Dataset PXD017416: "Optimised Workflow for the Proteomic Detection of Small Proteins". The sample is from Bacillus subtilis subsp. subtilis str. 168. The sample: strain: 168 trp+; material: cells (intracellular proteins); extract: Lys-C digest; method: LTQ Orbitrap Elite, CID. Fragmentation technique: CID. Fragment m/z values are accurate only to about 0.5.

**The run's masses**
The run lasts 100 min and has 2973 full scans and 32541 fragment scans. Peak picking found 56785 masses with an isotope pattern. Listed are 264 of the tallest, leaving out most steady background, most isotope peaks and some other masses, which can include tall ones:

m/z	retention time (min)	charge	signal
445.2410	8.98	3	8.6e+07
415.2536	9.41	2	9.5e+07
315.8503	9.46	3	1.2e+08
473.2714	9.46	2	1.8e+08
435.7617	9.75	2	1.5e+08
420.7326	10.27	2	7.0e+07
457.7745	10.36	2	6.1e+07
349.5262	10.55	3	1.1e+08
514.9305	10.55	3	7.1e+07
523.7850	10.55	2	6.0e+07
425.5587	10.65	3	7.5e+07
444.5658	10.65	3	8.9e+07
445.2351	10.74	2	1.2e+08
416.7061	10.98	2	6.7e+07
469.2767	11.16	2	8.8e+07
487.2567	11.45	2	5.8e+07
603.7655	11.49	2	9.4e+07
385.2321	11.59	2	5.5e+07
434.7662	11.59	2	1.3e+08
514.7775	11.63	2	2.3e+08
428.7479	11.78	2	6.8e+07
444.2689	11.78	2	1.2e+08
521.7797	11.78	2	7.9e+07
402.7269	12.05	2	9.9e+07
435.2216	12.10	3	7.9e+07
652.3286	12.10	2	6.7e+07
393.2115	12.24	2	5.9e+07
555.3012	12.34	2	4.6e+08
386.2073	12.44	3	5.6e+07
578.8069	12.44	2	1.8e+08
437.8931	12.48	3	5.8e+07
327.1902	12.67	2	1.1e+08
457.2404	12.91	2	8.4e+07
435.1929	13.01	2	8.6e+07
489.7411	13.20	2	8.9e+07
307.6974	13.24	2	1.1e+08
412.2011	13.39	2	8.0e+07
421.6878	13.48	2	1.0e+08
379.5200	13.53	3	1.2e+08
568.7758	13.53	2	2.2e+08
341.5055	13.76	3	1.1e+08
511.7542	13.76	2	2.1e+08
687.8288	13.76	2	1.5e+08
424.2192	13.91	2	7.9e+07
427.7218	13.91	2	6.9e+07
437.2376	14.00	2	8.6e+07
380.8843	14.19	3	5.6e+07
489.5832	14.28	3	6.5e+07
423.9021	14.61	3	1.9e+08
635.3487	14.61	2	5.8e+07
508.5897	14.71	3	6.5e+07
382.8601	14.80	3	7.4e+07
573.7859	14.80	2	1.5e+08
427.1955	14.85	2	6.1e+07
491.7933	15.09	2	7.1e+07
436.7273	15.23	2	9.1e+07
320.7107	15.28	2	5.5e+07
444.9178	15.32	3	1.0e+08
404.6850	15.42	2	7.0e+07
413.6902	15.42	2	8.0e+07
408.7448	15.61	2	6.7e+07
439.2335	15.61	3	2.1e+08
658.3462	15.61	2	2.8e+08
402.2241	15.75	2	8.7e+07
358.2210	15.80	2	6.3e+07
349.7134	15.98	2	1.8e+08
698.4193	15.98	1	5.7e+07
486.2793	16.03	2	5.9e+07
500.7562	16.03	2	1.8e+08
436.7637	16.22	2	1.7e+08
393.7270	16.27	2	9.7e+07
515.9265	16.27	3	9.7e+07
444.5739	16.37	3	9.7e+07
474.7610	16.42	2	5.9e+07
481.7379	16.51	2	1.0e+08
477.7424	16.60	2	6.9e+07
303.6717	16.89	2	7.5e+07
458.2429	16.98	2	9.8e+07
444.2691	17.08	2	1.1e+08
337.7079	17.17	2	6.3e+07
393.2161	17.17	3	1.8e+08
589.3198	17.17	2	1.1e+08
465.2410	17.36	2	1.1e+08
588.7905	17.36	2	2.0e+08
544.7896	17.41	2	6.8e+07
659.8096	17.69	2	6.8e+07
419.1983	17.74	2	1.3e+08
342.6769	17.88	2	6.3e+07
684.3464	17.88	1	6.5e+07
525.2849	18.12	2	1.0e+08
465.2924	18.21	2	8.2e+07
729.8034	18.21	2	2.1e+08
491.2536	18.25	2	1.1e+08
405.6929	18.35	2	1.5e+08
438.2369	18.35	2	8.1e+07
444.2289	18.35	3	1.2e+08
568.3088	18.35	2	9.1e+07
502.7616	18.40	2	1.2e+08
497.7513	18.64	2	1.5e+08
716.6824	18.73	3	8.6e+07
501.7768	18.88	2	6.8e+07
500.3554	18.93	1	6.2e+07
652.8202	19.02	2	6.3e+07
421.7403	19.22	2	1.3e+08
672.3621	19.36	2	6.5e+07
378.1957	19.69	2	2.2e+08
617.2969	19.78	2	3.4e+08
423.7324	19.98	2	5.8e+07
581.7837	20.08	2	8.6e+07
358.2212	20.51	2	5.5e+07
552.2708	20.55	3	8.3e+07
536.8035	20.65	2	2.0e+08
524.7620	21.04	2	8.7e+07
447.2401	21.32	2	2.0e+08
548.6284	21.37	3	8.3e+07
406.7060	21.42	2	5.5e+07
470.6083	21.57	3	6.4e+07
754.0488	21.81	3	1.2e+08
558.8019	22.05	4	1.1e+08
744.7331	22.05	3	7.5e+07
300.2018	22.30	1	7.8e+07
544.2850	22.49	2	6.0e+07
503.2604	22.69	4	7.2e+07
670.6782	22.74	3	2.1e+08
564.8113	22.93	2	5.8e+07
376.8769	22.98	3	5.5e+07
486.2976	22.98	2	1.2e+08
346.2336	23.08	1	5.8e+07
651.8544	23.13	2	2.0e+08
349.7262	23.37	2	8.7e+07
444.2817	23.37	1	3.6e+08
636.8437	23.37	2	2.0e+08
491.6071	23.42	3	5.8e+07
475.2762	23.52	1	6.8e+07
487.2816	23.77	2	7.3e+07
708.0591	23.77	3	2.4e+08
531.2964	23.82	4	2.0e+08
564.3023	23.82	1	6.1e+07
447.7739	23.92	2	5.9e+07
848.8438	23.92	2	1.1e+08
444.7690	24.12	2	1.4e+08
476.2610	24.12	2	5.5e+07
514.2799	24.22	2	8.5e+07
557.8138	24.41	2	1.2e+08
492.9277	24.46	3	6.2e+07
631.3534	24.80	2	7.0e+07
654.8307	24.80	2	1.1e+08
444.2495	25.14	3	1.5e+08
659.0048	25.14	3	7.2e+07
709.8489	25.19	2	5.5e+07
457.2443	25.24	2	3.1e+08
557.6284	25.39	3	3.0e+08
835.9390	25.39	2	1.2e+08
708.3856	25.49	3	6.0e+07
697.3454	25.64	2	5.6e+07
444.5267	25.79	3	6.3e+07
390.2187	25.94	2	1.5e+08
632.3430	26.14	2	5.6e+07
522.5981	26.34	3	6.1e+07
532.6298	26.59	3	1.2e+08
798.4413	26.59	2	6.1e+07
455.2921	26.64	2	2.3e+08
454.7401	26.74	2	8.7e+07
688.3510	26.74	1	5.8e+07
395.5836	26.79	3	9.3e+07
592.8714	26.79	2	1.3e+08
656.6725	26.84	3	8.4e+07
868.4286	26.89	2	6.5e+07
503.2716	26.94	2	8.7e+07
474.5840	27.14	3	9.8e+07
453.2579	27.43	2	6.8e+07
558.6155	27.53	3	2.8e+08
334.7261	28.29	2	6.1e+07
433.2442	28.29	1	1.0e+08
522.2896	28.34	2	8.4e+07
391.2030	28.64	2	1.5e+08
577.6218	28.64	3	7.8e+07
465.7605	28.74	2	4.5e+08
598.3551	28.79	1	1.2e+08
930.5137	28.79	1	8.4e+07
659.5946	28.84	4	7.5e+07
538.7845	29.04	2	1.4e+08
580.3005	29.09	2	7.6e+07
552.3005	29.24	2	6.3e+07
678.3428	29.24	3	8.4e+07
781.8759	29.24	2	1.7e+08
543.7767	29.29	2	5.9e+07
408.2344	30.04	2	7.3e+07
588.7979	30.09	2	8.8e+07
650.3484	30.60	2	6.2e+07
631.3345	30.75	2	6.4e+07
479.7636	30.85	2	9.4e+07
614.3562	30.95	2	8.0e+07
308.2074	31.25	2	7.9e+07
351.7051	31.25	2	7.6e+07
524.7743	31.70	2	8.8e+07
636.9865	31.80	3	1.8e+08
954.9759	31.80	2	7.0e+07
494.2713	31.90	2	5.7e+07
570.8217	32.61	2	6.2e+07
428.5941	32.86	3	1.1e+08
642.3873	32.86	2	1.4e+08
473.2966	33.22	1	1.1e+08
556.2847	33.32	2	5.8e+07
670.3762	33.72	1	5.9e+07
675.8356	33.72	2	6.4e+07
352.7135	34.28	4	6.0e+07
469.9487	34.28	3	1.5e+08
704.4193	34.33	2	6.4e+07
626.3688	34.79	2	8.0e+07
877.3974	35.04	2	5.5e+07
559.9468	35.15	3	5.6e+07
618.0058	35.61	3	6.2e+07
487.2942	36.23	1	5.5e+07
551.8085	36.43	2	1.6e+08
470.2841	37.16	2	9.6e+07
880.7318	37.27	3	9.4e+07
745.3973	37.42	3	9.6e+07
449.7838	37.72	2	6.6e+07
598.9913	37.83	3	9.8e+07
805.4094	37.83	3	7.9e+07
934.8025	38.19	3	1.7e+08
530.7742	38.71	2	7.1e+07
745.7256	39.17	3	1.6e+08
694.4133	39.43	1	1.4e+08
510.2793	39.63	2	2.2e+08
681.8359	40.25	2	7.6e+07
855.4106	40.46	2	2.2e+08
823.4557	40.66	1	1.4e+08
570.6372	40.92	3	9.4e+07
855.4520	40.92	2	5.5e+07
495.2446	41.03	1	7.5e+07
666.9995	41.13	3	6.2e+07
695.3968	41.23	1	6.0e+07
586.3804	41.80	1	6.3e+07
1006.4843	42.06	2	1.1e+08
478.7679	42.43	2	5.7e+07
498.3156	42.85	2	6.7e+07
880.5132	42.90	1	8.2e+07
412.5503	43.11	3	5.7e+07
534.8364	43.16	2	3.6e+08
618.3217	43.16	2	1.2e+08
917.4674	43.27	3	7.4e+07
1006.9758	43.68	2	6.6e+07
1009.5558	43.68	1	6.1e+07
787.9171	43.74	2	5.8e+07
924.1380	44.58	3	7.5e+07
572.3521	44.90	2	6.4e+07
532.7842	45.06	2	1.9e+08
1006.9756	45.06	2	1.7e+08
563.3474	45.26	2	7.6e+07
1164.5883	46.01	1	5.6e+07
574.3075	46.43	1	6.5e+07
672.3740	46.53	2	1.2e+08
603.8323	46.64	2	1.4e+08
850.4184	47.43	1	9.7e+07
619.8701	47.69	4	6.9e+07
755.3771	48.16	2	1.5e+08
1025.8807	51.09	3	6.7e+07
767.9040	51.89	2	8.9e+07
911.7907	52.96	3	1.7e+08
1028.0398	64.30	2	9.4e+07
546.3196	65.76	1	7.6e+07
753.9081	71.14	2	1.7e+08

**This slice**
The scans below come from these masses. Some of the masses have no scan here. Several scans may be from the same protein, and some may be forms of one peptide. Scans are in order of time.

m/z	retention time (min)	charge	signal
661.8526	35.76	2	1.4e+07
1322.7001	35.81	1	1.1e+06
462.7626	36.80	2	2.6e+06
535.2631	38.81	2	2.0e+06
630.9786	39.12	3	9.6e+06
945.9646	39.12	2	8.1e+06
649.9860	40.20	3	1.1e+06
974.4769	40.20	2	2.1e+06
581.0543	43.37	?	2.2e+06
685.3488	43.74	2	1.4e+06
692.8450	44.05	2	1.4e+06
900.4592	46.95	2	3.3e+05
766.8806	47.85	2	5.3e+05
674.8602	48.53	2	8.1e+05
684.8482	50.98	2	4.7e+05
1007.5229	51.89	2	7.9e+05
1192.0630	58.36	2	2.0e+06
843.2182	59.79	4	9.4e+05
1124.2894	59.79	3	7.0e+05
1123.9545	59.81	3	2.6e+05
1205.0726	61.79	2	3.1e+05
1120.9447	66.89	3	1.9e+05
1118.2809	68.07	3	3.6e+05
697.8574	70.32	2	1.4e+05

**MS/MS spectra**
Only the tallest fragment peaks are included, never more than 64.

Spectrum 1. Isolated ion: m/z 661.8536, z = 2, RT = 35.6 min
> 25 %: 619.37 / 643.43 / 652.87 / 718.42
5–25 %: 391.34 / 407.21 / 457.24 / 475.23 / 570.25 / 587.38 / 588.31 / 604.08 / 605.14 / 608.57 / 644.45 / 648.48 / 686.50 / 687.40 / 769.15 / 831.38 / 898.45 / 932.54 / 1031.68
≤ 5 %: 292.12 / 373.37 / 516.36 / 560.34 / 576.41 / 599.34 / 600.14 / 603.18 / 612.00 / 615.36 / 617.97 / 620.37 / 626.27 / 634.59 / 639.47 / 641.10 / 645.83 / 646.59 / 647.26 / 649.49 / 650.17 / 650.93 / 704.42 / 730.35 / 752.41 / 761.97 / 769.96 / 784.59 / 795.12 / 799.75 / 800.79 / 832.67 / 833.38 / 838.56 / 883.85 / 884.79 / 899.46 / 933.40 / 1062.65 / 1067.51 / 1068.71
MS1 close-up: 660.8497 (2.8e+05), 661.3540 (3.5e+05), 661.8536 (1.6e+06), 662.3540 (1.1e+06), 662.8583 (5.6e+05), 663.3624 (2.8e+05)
Putative peptide: QYVTIVPDYPK (0.99)
Peak labels: [(652.87, "parent-H2O^2"), (619.37, "y5"), (718.42, "y6"), (932.54, "y8"), (898.45, "b8-H2O"), (831.38, "y7"), (1031.68, "y9"), (407.21, "y3"), (588.31, "b5-NH3"), (687.40, "b6-NH3"), (391.34, "b3"), (686.50, "b6-H2O"), (587.38, "b5-H2O"), (475.23, "b4-NH3"), (292.12, "b2"), (704.42, "b6"), (1062.65, "b9-NH3"), (933.40, "y8 13C"), (620.37, "y5 13C")]

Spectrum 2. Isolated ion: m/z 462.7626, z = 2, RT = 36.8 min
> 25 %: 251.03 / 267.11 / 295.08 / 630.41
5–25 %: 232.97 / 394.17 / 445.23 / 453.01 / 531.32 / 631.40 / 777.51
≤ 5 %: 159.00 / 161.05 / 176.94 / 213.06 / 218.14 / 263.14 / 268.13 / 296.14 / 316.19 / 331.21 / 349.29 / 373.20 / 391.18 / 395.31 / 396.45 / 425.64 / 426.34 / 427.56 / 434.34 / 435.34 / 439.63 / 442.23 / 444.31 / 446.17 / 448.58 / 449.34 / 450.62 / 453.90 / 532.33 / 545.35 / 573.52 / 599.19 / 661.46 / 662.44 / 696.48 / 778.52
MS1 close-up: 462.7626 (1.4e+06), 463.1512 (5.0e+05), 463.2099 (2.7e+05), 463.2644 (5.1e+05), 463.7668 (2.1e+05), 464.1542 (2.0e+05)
Putative peptide: FFVAELAK (0.99)
Peak labels: [(630.41, "y6"), (267.11, "a2"), (295.08, "b2"), (531.32, "y5"), (631.40, "y6 13C"), (394.17, "b3"), (777.51, "y7"), (532.33, "y5 13C"), (442.23, "y4-H2O"), (395.31, "b3 13C")]

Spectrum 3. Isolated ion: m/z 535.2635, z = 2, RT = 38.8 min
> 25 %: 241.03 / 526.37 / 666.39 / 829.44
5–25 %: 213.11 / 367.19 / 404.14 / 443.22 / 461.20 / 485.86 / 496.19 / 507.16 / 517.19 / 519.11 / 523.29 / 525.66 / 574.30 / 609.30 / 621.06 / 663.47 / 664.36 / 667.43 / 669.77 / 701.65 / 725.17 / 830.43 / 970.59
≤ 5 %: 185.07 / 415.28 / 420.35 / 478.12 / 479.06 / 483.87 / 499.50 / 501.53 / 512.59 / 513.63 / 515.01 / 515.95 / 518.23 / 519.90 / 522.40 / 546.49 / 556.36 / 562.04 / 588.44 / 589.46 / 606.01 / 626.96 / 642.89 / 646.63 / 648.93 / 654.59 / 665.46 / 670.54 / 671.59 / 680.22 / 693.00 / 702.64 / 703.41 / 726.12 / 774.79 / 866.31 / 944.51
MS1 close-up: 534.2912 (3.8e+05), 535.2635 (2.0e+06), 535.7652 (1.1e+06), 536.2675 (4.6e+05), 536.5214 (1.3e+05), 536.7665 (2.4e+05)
Putative peptide: [Delta:H(2)C(2)]-VDYGLEYGK (0.85)
Peak labels: [(829.44, "y7"), (666.39, "y6"), (241.03, "b2"), (526.37, "parent-H2O^2"), (461.20, "b4"), (496.19, "y4"), (213.11, "a2"), (609.30, "y5"), (367.19, "y3"), (830.43, "y7 13C"), (443.22, "b4-H2O"), (404.14, "b3"), (667.43, "y6 13C"), (574.30, "b5"), (703.41, "b6"), (478.12, "y4-H2O"), (866.31, "b7"), (415.28, "y7^2"), (944.51, "y8"), (556.36, "b5-H2O")]

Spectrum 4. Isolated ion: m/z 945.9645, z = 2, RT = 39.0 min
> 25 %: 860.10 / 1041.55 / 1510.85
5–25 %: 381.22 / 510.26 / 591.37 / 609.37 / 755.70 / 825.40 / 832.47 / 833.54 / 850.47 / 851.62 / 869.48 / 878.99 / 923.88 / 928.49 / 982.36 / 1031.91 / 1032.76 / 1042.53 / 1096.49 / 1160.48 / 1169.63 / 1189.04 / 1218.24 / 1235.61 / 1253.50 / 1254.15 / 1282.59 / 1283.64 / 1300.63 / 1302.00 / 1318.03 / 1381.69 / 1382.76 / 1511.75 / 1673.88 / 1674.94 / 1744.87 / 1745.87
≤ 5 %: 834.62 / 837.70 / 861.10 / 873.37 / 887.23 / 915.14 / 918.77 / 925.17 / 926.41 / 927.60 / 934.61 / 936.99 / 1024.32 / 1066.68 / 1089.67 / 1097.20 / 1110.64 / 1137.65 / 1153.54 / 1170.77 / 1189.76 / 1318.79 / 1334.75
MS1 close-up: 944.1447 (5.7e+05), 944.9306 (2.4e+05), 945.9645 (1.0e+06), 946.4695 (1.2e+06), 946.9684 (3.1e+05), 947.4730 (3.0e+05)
Putative peptide: GDVYRYATDQIVEYAK (0.99)
Peak labels: [(860.10, "y14^2"), (1041.55, "b9"), (1510.85, "b13"), (1282.59, "b11"), (850.47, "y7"), (1381.69, "b12"), (1042.53, "b9 13C"), (1511.75, "b13 13C"), (1673.88, "b14"), (1169.63, "b10"), (1744.87, "b15"), (1382.76, "b12 13C"), (381.22, "y3"), (833.54, "y7-NH3"), (825.40, "b7"), (609.37, "y5"), (1300.63, "y11"), (1674.94, "b14 13C"), (510.26, "y4"), (1745.87, "b15 13C"), (851.62, "y7 13C"), (832.47, "y7-H2O"), (1170.77, "b10 13C"), (834.62, "y7-NH3 13C"), (1137.65, "y10"), (936.99, "parent-H2O^2"), (1066.68, "y9")]

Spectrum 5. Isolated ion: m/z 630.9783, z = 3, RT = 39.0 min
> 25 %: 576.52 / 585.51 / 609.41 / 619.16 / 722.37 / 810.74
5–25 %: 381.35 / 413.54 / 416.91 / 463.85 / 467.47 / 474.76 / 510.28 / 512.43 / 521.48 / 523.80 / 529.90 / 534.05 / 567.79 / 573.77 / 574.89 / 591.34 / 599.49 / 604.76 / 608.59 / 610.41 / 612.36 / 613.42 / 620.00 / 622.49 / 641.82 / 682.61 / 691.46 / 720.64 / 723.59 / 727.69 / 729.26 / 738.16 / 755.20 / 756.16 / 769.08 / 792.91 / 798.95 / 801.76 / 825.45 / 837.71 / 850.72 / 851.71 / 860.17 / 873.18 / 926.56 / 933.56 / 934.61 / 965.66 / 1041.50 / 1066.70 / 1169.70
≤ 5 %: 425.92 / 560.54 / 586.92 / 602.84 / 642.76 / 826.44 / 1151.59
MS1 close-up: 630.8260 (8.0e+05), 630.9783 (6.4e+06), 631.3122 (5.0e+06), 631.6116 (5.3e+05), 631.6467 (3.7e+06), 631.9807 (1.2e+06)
The same neutral mass as scan 4, in a different charge state and at about the same time. Recurring here: that scan's b7, b9, b10, y3, y4, y5, y9 and y14^2.
Putative peptide: GDVYRYATDQIVEYAK (0.99)
Peak labels: [(609.41, "y5"), (585.51, "b10^2"), (722.37, "y6"), (810.74, "y13^2"), (576.52, "b10-H2O^2"), (873.18, "b15^2"), (510.28, "y4"), (610.41, "y5 13C"), (825.45, "b7"), (591.34, "b5"), (860.17, "y14^2"), (534.05, "y9^2"), (641.82, "b11^2"), (463.85, "b8^2"), (926.56, "b8"), (1169.70, "b10"), (756.16, "b13^2"), (512.43, "b9-H2O^2"), (691.46, "b12^2"), (729.26, "y12^2"), (573.77, "y14^3"), (521.48, "b9^2"), (413.54, "b7^2"), (1066.70, "y9"), (381.35, "y3"), (1041.50, "b9"), (965.66, "y8"), (826.44, "b7 13C"), (425.92, "y7^2"), (1151.59, "b10-H2O")]

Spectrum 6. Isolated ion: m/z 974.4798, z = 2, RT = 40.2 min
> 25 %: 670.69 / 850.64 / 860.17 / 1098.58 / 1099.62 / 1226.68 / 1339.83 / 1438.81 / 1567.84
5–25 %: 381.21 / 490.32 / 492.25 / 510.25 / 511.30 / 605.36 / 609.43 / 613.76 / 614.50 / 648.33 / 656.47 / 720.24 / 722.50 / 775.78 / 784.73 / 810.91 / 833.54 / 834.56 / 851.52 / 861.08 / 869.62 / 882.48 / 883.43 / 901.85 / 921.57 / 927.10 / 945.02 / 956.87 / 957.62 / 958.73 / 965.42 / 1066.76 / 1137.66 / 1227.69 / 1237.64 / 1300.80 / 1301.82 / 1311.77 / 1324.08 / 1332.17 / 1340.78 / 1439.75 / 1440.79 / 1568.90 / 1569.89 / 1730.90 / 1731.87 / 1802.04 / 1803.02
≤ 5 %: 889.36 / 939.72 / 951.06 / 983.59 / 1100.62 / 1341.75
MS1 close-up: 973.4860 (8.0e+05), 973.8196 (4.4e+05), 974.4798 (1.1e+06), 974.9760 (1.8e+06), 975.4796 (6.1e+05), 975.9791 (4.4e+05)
Against scan 4, this peptide measures about 57.03 Da heavier. The peaks in common include that scan's y3, y4, y5, y7, y9, y10, y11 and y14^2. Moved by the same mass: that scan's b7 to 882.48, b9 to 1098.58, b10 to 1226.68, b11 to 1339.83, b12 to 1438.81.
Putative peptide: [Carbamidomethyl]-GDVYRYATDQIVEYAK (0.65) or GD[Carbamidomethyl]VYRYATDQIVEYAK (0.10)
The peaks do not settle the modification site.
Peak labels (top candidate): [(860.17, "y14^2"), (1098.58, "b9"), (1099.62, "b9 13C"), (1567.84, "b13"), (1438.81, "b12"), (1339.83, "b11"), (850.64, "y7"), (670.69, "b11^2"), (1226.68, "b10"), (1568.90, "b13 13C"), (882.48, "b7"), (1340.78, "b11 13C"), (1439.75, "b12 13C"), (1227.69, "b10 13C"), (883.43, "b7 13C"), (1730.90, "b14"), (510.25, "y4"), (833.54, "y7-NH3"), (1802.04, "b15"), (1803.02, "b15 13C"), (851.52, "y7 13C"), (648.33, "b5"), (381.21, "y3"), (1731.87, "b14 13C"), (1311.77, "a11"), (609.43, "y5"), (492.25, "b4"), (784.73, "b13^2"), (720.24, "b12^2 or y12-H2O^2"), (1300.80, "y11"), (834.56, "y7-NH3 13C"), (1137.66, "y10"), (511.30, "y4 13C"), (722.50, "y6"), (1301.82, "y11 13C"), (1066.76, "y9"), (983.59, "b8")]

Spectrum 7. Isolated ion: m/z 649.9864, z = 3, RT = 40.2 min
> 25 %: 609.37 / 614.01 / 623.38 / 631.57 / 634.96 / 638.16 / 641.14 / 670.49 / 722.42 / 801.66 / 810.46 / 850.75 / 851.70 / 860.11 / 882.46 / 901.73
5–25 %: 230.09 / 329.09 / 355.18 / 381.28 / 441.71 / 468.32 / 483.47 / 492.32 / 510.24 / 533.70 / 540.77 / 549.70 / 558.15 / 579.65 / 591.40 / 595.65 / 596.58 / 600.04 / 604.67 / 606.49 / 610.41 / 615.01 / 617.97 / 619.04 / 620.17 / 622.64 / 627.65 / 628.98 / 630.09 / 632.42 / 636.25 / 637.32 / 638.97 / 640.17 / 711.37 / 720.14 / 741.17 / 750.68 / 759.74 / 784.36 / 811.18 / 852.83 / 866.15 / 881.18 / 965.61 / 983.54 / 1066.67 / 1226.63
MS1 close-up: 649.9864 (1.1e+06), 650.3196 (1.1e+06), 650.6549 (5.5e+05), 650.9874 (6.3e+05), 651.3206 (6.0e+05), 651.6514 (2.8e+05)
Compared with scan 4, this peptide measures about 57.02 Da heavier. The peaks in common include scan 4's y3, y4, y5, y9 and y14^2. Shifted by that mass: that scan's b7 to 882.46, b10 to 1226.63.
Putative peptide: [Carbamidomethyl]-GDVYRYATDQIVEYAK (0.55) or GD[Carbamidomethyl]VYRYATDQIVEYAK (0.20)
The peaks do not settle the modification site.
Peak labels (top candidate): [(609.37, "y5"), (614.01, "b10^2"), (860.11, "y14^2"), (810.46, "y13^2"), (670.49, "b11^2"), (722.42, "y6"), (901.73, "b15^2"), (882.46, "b7"), (784.36, "b13^2"), (549.70, "b9^2"), (510.24, "y4"), (1066.67, "y9"), (533.70, "y9^2"), (1226.63, "b10"), (610.41, "y5 13C"), (983.54, "b8"), (441.71, "b7^2"), (720.14, "b12^2 or y12-H2O^2"), (965.61, "y8"), (329.09, "b3"), (540.77, "b9-H2O^2 or y13^3"), (492.32, "b4 or b8^2"), (866.15, "b14^2"), (381.28, "y3"), (483.47, "y8^2 or b8-H2O^2"), (230.09, "b2")]

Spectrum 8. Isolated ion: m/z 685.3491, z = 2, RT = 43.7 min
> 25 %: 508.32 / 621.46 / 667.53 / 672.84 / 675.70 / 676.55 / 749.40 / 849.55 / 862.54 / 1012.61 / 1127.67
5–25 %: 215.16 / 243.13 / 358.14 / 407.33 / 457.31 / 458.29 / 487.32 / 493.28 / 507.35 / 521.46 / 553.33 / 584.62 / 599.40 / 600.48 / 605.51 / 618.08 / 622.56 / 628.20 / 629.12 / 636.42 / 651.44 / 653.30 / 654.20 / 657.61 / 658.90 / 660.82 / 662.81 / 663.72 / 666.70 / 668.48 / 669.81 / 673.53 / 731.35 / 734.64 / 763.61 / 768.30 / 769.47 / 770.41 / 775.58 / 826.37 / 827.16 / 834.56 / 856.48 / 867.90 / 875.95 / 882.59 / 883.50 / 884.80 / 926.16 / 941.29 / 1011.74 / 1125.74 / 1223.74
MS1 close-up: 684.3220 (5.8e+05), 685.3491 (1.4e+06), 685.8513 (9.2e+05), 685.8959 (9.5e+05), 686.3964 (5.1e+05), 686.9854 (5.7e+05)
Putative peptide: LEDYDILTLM[Oxidation]K (0.99)
Peak labels: [(1127.67, "y9"), (508.32, "y4"), (621.46, "y5"), (862.54, "b7"), (749.40, "b6"), (849.55, "y7"), (1012.61, "y8"), (734.64, "y6"), (636.42, "b5"), (622.56, "y5 13C"), (731.35, "b6-H2O"), (493.28, "a4"), (358.14, "b3"), (243.13, "b2"), (407.33, "y3"), (1223.74, "b10"), (215.16, "a2"), (834.56, "a7")]

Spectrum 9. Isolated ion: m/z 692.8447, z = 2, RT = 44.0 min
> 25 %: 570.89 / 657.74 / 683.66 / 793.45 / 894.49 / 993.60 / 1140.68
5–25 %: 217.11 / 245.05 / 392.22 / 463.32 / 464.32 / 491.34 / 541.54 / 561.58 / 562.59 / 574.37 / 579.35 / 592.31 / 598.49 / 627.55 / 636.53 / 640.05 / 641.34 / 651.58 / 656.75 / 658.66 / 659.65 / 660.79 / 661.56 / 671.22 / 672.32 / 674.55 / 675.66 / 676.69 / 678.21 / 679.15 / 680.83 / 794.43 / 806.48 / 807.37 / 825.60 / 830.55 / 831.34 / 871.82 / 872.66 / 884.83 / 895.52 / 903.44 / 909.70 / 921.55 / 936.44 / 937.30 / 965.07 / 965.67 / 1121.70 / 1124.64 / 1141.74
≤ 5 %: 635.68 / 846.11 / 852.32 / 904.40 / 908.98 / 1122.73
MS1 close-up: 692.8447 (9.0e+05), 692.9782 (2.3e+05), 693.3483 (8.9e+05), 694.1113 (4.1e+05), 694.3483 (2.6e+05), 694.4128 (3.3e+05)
Putative peptide: LMFVTDVDGIM[Oxidation]K (0.99)
Peak labels: [(894.49, "y8"), (1140.68, "y10"), (683.66, "parent-H2O^2"), (793.45, "y7"), (570.89, "y10^2"), (993.60, "y9"), (579.35, "y5"), (392.22, "b3"), (463.32, "a4"), (464.32, "y4"), (806.48, "b7"), (1141.74, "y10 13C"), (895.52, "y8 13C"), (592.31, "b5"), (245.05, "b2"), (491.34, "b4"), (921.55, "b8"), (627.55, "y11-H2O^2"), (574.37, "b5-H2O"), (794.43, "y7 13C"), (903.44, "b8-H2O"), (217.11, "a2"), (636.53, "y11^2")]

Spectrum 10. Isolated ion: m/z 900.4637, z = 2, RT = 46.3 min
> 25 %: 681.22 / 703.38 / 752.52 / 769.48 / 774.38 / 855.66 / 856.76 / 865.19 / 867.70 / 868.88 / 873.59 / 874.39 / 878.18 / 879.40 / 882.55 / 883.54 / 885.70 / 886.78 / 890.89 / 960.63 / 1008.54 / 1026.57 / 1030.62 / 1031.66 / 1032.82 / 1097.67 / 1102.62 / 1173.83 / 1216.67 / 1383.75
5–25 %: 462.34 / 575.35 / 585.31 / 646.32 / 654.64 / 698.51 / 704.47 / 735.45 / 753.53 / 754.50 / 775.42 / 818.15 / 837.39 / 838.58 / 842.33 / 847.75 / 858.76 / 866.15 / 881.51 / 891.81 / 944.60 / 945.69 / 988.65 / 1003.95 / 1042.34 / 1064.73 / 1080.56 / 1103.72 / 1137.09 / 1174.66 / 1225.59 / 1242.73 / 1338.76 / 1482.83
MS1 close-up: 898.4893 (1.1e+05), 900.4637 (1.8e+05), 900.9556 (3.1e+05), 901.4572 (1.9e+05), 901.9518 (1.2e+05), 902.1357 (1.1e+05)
Putative peptide: NVNADLAASAVAGALEADK (0.99)
Peak labels: [(703.38, "y7"), (873.59, "y9"), (1031.66, "y11"), (1102.62, "y12"), (774.38, "y8"), (1097.67, "b12"), (1026.57, "b11"), (1173.83, "y13"), (769.48, "b8"), (752.52, "b8-NH3"), (1032.82, "y11 13C"), (944.60, "y10"), (775.42, "y8 13C"), (1080.56, "b12-NH3"), (698.51, "b7"), (704.47, "y7 13C"), (575.35, "y5"), (1103.72, "y12 13C"), (1174.66, "y13 13C"), (945.69, "y10 13C"), (462.34, "y4"), (753.53, "b8-NH3 13C"), (1225.59, "b14"), (1338.76, "b15"), (646.32, "y6")]

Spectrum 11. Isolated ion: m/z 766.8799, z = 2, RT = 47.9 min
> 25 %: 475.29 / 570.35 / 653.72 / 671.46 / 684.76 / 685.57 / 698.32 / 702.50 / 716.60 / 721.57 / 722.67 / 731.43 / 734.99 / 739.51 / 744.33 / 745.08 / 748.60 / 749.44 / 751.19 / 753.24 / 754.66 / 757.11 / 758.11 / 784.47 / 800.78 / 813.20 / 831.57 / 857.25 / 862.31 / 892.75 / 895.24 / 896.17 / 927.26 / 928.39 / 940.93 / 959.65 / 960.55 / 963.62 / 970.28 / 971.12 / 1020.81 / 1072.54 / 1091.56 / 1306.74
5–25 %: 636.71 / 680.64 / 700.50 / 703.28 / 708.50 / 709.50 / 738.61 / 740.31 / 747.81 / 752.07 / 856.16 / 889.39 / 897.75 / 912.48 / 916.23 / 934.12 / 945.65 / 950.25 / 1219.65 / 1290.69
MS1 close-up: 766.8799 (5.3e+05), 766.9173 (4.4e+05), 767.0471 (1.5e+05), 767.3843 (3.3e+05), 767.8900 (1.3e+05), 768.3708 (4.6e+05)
Against scan 8, this peptide measures about 163.06 Da heavier. Moved by the same mass: scan 8's y3 to 570.35 (y4 here), y4 to 671.46 (y5 here), y5 to 784.47 (y6 here), y6 to 897.75 (y7 here), y9 to 1290.69 (y10 here).
Putative peptide: LEDYDILTLM[Oxidation]KY (0.90)
Peak labels: [(671.46, "y5"), (963.62, "b8"), (570.35, "y4"), (784.47, "y6"), (945.65, "b8-H2O"), (1290.69, "y10"), (897.75, "y7")]

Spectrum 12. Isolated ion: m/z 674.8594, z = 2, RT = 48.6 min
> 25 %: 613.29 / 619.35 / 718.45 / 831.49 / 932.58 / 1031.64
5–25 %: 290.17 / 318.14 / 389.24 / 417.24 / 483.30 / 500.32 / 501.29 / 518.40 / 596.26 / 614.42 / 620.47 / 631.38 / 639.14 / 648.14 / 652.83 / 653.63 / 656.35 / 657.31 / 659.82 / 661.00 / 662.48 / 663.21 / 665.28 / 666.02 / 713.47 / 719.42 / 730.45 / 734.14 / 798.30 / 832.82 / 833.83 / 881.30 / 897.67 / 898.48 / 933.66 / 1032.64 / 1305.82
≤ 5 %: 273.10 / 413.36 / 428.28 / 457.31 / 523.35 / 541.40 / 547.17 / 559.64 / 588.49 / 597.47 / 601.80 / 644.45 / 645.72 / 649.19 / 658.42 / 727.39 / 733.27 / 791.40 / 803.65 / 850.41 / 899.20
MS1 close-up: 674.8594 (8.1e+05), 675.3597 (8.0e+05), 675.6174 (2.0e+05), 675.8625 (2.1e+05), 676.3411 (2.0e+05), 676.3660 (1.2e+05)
Compared with scan 1, this peptide measures about 26.01 Da heavier. The peaks in common include scan 1's y5, y6, y7, y8 and y9. Shifted by that mass: that scan's b2 to 318.14, b3 to 417.24, b6 to 730.45.
Putative peptide: [Delta:H(2)C(2)]-QYVTIVPDYPK (0.85)
Peak labels: [(932.58, "y8"), (718.45, "y6"), (619.35, "y5"), (1031.64, "y9"), (613.29, "b5-H2O"), (831.49, "y7"), (318.14, "b2"), (417.24, "b3"), (666.02, "parent-H2O^2"), (518.40, "b4"), (501.29, "b4-NH3"), (290.17, "a2"), (730.45, "b6"), (389.24, "a3 or y3-H2O"), (500.32, "b4-H2O"), (933.66, "y8 13C"), (631.38, "b5"), (1032.64, "y9 13C"), (719.42, "y6 13C"), (713.47, "b6-NH3"), (620.47, "y5 13C")]

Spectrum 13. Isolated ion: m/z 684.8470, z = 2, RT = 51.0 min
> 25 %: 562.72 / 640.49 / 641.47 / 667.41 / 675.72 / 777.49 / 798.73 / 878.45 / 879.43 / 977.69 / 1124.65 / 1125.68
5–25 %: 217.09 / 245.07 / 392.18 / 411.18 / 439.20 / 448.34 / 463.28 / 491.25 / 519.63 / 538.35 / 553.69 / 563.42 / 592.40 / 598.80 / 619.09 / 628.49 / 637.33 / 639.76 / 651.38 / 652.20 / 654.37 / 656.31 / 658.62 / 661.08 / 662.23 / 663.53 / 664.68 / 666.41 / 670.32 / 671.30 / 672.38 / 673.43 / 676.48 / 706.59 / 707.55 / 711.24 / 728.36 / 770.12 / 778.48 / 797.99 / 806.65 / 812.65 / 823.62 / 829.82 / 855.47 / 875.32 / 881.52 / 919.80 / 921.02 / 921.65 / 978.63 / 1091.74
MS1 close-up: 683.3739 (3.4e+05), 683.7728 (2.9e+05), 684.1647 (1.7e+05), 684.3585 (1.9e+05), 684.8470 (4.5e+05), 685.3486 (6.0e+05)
Relative to scan 9, this peptide measures about 16.00 Da lighter. The peaks in common include scan 9's b2, b3, b4, b5, b7 and b8. Shifted by that mass: that scan's y4 to 448.34, y5 to 563.42, y7 to 777.49, y8 to 878.45, y9 to 977.69.
Putative peptide: LMFVTDVDGIMK (0.99)
Peak labels: [(1124.65, "y10"), (878.45, "y8"), (675.72, "parent-H2O^2"), (1125.68, "y10 13C"), (777.49, "y7"), (977.69, "y9"), (879.43, "y8 13C"), (491.25, "b4"), (392.18, "b3"), (563.42, "y5"), (463.28, "a4"), (245.07, "b2"), (778.48, "y7 13C"), (628.49, "y11^2"), (707.55, "b6"), (1091.74, "b10"), (592.40, "b5"), (448.34, "y4"), (806.65, "b7"), (921.65, "b8"), (217.09, "a2")]

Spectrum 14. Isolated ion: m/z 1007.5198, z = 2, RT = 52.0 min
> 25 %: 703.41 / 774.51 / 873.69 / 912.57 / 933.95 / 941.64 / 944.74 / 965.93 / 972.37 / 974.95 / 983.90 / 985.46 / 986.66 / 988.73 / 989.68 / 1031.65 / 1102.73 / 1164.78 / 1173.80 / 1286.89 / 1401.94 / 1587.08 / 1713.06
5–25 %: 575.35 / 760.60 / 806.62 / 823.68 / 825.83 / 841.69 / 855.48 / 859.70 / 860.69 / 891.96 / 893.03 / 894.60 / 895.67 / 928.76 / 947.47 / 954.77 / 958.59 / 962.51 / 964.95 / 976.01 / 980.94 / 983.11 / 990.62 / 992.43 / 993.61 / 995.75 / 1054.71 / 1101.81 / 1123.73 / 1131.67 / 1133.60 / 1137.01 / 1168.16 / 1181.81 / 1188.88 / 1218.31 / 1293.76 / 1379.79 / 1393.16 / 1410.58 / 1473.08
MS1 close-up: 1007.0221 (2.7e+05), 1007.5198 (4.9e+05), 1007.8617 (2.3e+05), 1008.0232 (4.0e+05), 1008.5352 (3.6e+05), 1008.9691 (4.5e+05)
Against scan 10, this peptide measures about 214.11 Da heavier. Recurring here: scan 10's y5, y7, y8, y9, y10, y11, y12 and y13. Moved by the same mass: scan 10's b7 to 912.57 (b9 here), b8 to 983.90 (b10 here).
Putative peptide: TLNVNADLAASAVAGALEADK (0.90)
Peak labels: [(1102.73, "y12"), (1173.80, "y13"), (774.51, "y8"), (944.74, "y10"), (1031.65, "y11"), (703.41, "y7"), (873.69, "y9"), (1401.94, "y15"), (912.57, "b9"), (1286.89, "y14"), (983.90, "b10"), (1587.08, "y17"), (841.69, "b8"), (823.68, "b8-H2O"), (575.35, "y5"), (1473.08, "y16"), (1293.76, "b14-H2O"), (894.60, "b9-H2O"), (1123.73, "b12-H2O")]

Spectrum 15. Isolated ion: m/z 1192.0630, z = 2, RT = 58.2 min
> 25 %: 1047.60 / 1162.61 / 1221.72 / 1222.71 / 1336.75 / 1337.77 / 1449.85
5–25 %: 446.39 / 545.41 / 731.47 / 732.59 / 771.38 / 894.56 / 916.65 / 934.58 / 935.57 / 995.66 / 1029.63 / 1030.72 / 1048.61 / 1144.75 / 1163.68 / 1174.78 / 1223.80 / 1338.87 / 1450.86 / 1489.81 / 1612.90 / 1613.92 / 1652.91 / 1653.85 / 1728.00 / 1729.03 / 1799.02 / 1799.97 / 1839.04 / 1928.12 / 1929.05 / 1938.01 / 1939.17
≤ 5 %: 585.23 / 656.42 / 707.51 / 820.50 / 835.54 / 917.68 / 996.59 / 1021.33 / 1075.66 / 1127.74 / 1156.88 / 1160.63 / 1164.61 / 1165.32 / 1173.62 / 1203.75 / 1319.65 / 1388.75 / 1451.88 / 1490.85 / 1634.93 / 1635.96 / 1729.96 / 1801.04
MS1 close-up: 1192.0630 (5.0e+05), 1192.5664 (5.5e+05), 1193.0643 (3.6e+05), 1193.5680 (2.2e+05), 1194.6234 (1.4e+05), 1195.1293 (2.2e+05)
Putative peptide: DGGLLEADYLDPETYGEVGEIK (0.99)
Peak labels: [(1221.72, "y11"), (1336.75, "y12"), (1162.61, "b11"), (1222.71, "y11 13C"), (1337.77, "y12 13C"), (1047.60, "b10"), (1449.85, "y13"), (934.58, "b9"), (1163.68, "b11 13C"), (731.47, "y7"), (1612.90, "y14"), (1799.02, "y16"), (1450.86, "y13 13C"), (1029.63, "b10-H2O"), (1048.61, "b10 13C"), (894.56, "y8"), (1799.97, "y16 13C"), (1728.00, "y15"), (1729.03, "y15 13C"), (1613.92, "y14 13C"), (771.38, "b8"), (995.66, "y9"), (916.65, "b9-H2O"), (935.57, "b9 13C"), (1653.85, "b15 13C"), (1144.75, "b11-H2O"), (1928.12, "y17"), (545.41, "y5"), (446.39, "y4"), (1652.91, "b15"), (1939.17, "b18 13C"), (1489.81, "b14"), (1030.72, "b10-H2O 13C"), (1929.05, "y17 13C"), (1938.01, "b18"), (732.59, "y7 13C"), (1839.04, "b17"), (656.42, "b7"), (1021.33, "y18^2"), (917.68, "b9-H2O 13C"), (1490.85, "b14 13C"), (996.59, "y9 13C"), (1388.75, "b13"), (1634.93, "b15-H2O"), (1319.65, "y12-NH3"), (1203.75, "y11-H2O")]

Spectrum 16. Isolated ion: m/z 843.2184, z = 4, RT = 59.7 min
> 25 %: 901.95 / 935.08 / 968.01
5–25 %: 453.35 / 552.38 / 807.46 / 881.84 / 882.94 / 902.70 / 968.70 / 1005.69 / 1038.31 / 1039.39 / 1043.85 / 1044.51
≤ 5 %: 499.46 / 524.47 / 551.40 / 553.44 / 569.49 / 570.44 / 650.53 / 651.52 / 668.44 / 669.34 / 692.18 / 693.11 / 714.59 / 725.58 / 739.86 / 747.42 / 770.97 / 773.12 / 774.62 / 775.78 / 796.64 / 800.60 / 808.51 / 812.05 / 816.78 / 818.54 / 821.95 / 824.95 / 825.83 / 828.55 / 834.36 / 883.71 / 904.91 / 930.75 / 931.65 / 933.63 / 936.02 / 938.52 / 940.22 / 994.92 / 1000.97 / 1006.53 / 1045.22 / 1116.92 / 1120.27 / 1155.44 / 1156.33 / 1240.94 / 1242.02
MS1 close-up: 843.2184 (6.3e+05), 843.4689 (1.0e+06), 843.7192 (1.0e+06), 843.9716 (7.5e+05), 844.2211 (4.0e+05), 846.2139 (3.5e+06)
Putative peptide: QIDLVVGPEARGFIIGC[Carbamidomethyl]PVAYALGVGFAPVRK (0.90)
Peak labels: [(901.95, "y26^3"), (968.01, "y28^3"), (1043.85, "y10"), (882.94, "y25^3"), (807.46, "y23^3"), (1005.69, "b10-NH3 or y29^3"), (881.84, "y17^2"), (453.35, "b4-NH3"), (774.62, "y7"), (930.75, "y9"), (650.53, "b6-H2O"), (570.44, "y5"), (775.78, "y7 13C"), (668.44, "b6"), (931.65, "y9 13C")]

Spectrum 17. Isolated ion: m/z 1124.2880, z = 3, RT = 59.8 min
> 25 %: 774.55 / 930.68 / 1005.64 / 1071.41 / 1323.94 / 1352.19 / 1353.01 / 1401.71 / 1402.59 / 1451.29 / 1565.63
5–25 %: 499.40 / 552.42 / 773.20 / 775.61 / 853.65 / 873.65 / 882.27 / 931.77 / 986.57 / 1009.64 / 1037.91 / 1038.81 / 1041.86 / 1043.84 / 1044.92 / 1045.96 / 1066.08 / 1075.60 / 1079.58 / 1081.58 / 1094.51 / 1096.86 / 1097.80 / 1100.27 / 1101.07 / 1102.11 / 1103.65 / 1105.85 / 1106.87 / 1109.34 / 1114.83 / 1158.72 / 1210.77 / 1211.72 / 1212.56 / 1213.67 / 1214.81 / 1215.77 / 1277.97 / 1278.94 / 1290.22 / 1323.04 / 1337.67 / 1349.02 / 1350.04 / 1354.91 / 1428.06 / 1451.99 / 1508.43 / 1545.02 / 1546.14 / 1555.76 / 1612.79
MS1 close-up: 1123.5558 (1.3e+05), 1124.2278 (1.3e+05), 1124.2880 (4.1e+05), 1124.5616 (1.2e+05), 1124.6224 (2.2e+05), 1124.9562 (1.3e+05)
Putative peptide: unknown

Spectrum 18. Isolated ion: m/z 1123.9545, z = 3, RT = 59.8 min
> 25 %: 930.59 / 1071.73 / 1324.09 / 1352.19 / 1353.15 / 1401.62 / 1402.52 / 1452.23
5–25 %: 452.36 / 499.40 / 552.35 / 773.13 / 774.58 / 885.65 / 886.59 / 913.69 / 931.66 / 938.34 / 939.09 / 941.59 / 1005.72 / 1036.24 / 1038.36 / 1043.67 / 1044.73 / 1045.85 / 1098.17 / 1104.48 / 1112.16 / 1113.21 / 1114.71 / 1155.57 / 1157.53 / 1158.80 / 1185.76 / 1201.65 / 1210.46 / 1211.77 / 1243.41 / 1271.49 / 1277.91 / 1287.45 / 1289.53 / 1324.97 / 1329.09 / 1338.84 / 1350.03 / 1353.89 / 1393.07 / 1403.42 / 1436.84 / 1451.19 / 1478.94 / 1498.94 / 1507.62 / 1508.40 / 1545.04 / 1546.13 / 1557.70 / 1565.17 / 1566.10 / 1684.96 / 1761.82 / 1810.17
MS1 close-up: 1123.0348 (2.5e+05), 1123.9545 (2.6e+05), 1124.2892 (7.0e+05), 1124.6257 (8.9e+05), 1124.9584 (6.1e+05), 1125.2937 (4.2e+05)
Same neutral mass as scan 16, at another charge and at about the same time. The peaks in common include that scan's y7, y9 and y10.
Putative peptide: QIDLVVGPEARGFIIGC[Carbamidomethyl]PVAYALGVGFAPVRK (0.90)
Peak labels: [(1352.19, "y26^2"), (1401.62, "y27^2"), (930.59, "y9"), (1451.19, "y28^2"), (1043.67, "y10"), (1545.04, "y15"), (1565.17, "y30^2"), (773.13, "y15^2"), (1277.91, "y12"), (774.58, "y7"), (913.69, "b17^2 or y9-NH3"), (1210.46, "y23^2"), (1005.72, "b10-NH3 or y29^3"), (1507.62, "y29^2"), (931.66, "y9 13C"), (1546.13, "y15 13C"), (452.36, "b4-H2O"), (1211.77, "b23-H2O^2"), (938.34, "y18^2"), (1114.71, "y11"), (1761.82, "y17"), (1478.94, "b14-NH3"), (499.40, "y4")]

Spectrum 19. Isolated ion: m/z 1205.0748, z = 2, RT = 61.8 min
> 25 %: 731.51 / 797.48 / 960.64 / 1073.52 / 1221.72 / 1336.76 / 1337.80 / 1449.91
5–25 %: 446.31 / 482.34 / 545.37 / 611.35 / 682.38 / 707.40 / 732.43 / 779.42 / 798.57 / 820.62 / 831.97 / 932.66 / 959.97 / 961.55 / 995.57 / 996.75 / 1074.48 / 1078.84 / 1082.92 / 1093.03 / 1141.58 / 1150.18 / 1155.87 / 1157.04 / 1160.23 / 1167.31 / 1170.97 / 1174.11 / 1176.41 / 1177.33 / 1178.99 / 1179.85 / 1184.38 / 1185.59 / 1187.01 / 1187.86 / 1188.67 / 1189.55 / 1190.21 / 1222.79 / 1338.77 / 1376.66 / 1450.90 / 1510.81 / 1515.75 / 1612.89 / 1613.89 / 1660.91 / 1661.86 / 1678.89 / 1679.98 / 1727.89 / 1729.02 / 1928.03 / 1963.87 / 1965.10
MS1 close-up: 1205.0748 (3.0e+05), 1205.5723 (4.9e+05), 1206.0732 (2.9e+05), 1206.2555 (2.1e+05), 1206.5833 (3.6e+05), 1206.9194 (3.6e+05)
Relative to scan 15, the neutral mass is about 26.02 Da heavier. Shared peaks include that scan's y7, y9, y11, y12, y13, y14, y15 and y17. Moved by the same mass: scan 15's b7 to 682.38, b8 to 797.48, b9 to 960.64, b10 to 1073.52, b11 to 1188.67.
Putative peptide: [Delta:H(2)C(2)]-DGGLLEADYLDPETYGEVGEIK (0.90)
Peak labels: [(1336.76, "y12"), (1221.72, "y11"), (797.48, "b8"), (1337.80, "y12 13C"), (1073.52, "b10"), (960.64, "b9"), (1449.91, "y13"), (731.51, "y7"), (1222.79, "y11 13C"), (1660.91, "b15-H2O"), (1188.67, "b11"), (682.38, "b7"), (1450.90, "y13 13C"), (995.57, "y9"), (1074.48, "b10 13C"), (611.35, "b6"), (1678.89, "b15"), (1189.55, "b11 13C"), (932.66, "a9"), (798.57, "b8 13C"), (779.42, "b8-H2O"), (1727.89, "y15"), (482.34, "b5"), (732.43, "y7 13C"), (1679.98, "b15 13C"), (961.55, "b9 13C"), (1612.89, "y14"), (1928.03, "y17"), (1963.87, "b18"), (1613.89, "y14 13C"), (545.37, "y5"), (446.31, "y4"), (1729.02, "y15 13C"), (996.75, "y9 13C"), (1515.75, "b14")]

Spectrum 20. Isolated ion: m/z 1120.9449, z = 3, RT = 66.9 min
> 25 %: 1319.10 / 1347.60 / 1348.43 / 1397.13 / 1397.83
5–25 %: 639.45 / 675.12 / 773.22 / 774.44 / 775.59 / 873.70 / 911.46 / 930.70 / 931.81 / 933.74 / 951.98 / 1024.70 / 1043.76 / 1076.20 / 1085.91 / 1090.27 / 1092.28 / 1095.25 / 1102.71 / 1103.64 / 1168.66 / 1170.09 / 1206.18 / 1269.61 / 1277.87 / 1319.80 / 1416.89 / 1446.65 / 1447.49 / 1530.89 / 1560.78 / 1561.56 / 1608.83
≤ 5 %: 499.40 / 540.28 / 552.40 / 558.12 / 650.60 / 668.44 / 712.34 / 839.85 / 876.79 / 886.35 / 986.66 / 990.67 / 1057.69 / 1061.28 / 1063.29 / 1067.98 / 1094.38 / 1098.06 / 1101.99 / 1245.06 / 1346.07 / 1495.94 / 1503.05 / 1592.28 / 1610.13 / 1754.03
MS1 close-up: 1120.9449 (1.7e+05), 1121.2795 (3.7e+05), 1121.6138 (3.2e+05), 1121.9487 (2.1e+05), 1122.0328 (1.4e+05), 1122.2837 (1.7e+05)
Compared with scan 18, the neutral mass is about 9.03 Da lighter. Shared peaks include scan 18's y4, y7, y9, y10, y12 and y15^2. Shifted by that mass, divided by the ion's charge: that scan's y18^2 to 933.74, y26^2 to 1347.60, y27^2 to 1397.13, y28^2 to 1446.65, y29^2 to 1503.05.
Putative peptide: QIDLVVGPEARGFIIGC[Trioxidation]PVAYALGVGFAPVRK (0.85)
Peak labels: [(1347.60, "y26^2"), (1397.13, "y27^2"), (1319.10, "y25^2"), (774.44, "y7"), (773.22, "y15^2"), (930.70, "y9"), (1446.65, "y28^2"), (675.12, "y13^2"), (931.81, "y9 13C"), (1560.78, "y30^2"), (1277.87, "y12"), (933.74, "y18^2"), (639.45, "y12^2"), (1043.76, "y10"), (775.59, "y7 13C"), (1092.28, "y21^2"), (873.70, "y8"), (1495.94, "b14"), (558.12, "y11^2"), (668.44, "b6"), (1503.05, "y29^2"), (499.40, "y4")]

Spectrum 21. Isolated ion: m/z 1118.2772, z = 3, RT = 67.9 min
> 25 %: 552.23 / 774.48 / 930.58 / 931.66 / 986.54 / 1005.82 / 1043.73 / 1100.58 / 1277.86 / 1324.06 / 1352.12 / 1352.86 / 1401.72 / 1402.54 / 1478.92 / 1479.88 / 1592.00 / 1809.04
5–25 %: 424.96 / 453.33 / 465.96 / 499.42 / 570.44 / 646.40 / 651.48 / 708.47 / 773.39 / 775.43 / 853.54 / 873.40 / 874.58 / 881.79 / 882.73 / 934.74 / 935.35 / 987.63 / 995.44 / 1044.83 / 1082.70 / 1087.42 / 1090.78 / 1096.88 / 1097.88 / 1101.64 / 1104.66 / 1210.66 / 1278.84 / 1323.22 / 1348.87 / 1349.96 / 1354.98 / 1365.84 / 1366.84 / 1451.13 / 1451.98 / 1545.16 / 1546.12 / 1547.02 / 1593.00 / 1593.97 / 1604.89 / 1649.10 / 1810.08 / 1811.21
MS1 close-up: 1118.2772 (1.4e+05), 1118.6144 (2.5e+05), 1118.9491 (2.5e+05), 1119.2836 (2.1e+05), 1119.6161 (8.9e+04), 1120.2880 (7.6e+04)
Compared with scan 18, the neutral mass is about 17.03 Da lighter. Recurring here: scan 18's y10, y12, y15, y15^2, y23^2, y26^2, y27^2 and y28^2.
Putative peptide: [Gln->pyro-Glu]-QIDLVVGPEARGFIIGC[Carbamidomethyl]PVAYALGVGFAPVRK (0.99)
Peak labels: [(1352.12, "y26^2"), (930.58, "y9"), (1401.72, "y27^2"), (774.48, "y7"), (1043.73, "y10"), (552.23, "b5"), (1592.00, "b15"), (1277.86, "y12"), (1809.04, "b17"), (931.66, "y9 13C"), (1478.92, "b14"), (1479.88, "b14 13C"), (1593.00, "b15 13C"), (773.39, "y15^2"), (1545.16, "y15"), (775.43, "y7 13C"), (1810.08, "b17 13C"), (873.40, "y8 or y17-NH3^2"), (1278.84, "y12 13C"), (1348.87, "y13"), (881.79, "y17^2"), (453.33, "b4"), (1210.66, "y23^2"), (1365.84, "b13"), (1546.12, "y15 13C"), (651.48, "b6"), (1451.13, "y28^2"), (1649.10, "b16"), (1349.96, "y13 13C"), (1323.22, "y25^2"), (570.44, "y5"), (934.74, "b9 or y27^3"), (1044.83, "y10 13C"), (1096.88, "y21^2"), (465.96, "y9^2"), (708.47, "b7"), (499.42, "y4"), (1366.84, "b13 13C")]

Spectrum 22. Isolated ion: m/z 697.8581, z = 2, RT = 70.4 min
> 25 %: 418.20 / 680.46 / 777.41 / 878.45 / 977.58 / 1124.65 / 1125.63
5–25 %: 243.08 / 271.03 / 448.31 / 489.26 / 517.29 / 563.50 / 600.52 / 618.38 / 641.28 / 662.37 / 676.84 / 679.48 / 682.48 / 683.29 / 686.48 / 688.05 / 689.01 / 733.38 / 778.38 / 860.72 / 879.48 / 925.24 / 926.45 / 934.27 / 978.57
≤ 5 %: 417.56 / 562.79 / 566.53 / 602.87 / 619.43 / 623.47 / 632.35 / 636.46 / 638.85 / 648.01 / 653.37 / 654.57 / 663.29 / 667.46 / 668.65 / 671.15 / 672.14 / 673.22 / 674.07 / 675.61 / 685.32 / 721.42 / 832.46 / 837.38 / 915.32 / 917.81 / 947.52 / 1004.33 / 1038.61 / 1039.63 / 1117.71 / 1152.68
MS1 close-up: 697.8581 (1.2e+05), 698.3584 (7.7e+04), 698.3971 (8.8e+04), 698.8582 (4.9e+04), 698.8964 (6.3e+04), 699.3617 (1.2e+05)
Relative to scan 13, the neutral mass is about 26.02 Da heavier. Shared peaks include that scan's y4, y7, y8, y9 and y10. Moved by the same mass: scan 13's b2 to 271.03, b3 to 418.20, b4 to 517.29, b5 to 618.38, b6 to 733.38.
Putative peptide: [Delta:H(2)C(2)]-LMFVTDVDGIMK (0.70)
Peak labels: [(1124.65, "y10"), (878.45, "y8"), (977.58, "y9"), (1125.63, "y10 13C"), (418.20, "b3"), (777.41, "y7"), (271.03, "b2"), (243.08, "a2"), (879.48, "y8 13C"), (517.29, "b4"), (662.37, "y6"), (978.57, "y9 13C"), (489.26, "a4 or y9^2"), (618.38, "b5"), (733.38, "b6"), (778.38, "y7 13C"), (448.31, "y4"), (947.52, "b8"), (1117.71, "b10"), (832.46, "b7"), (663.29, "y6 13C"), (562.79, "y10^2"), (619.43, "b5 13C")]

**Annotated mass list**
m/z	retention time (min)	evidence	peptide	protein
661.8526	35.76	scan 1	QYVTIVPDYPK	apt
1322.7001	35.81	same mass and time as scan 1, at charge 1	QYVTIVPDYPK	apt
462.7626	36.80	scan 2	FFVAELAK	argB
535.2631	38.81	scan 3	[Delta:H(2)C(2)]-VDYGLEYGK	apt
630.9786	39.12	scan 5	GDVYRYATDQIVEYAK	apt
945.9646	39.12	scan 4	GDVYRYATDQIVEYAK	apt
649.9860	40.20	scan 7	[Carbamidomethyl]-GDVYRYATDQIVEYAK (uncertain)	apt, if the peptide is right
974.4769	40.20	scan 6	[Carbamidomethyl]-GDVYRYATDQIVEYAK (uncertain)	apt, if the peptide is right
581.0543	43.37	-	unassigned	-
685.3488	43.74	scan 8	LEDYDILTLM[Oxidation]K	apt
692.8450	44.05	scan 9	LMFVTDVDGIM[Oxidation]K	argB
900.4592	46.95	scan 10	NVNADLAASAVAGALEADK	argB
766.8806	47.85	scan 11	LEDYDILTLM[Oxidation]KY	apt
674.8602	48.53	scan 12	[Delta:H(2)C(2)]-QYVTIVPDYPK	apt
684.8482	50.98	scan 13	LMFVTDVDGIMK	argB
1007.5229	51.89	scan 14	TLNVNADLAASAVAGALEADK	argB
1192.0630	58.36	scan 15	DGGLLEADYLDPETYGEVGEIK	argB
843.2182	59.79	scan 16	QIDLVVGPEARGFIIGC[Carbamidomethyl]PVAYALGVGFAPVRK	apt
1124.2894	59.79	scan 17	unassigned	-
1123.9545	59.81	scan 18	QIDLVVGPEARGFIIGC[Carbamidomethyl]PVAYALGVGFAPVRK	apt
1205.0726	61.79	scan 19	[Delta:H(2)C(2)]-DGGLLEADYLDPETYGEVGEIK	argB
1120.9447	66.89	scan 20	QIDLVVGPEARGFIIGC[Trioxidation]PVAYALGVGFAPVRK	apt
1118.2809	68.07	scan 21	[Gln->pyro-Glu]-QIDLVVGPEARGFIIGC[Carbamidomethyl]PVAYALGVGFAPVRK	apt
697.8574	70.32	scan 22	[Delta:H(2)C(2)]-LMFVTDVDGIMK (uncertain)	argB, if the peptide is right

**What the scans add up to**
- Scans 1, 3, 4, 5, 8, 11, 12, 16, 18, 20 and 21: 6 peptides of Adenine phosphoribosyltransferase (apt, O34443). These scans cover residues 5-15, 30-45, 48-79, 90-98 and 159-170 of its 170 residues. Scans 6 and 7 may belong here too.
- Scans 2, 9, 10, 13, 14, 15 and 19: 5 peptides of Acetylglutamate kinase (argB, P68729). These scans cover residues 84-91, 103-124 and 154-186 of its 258 residues. Scan 22 may belong here too.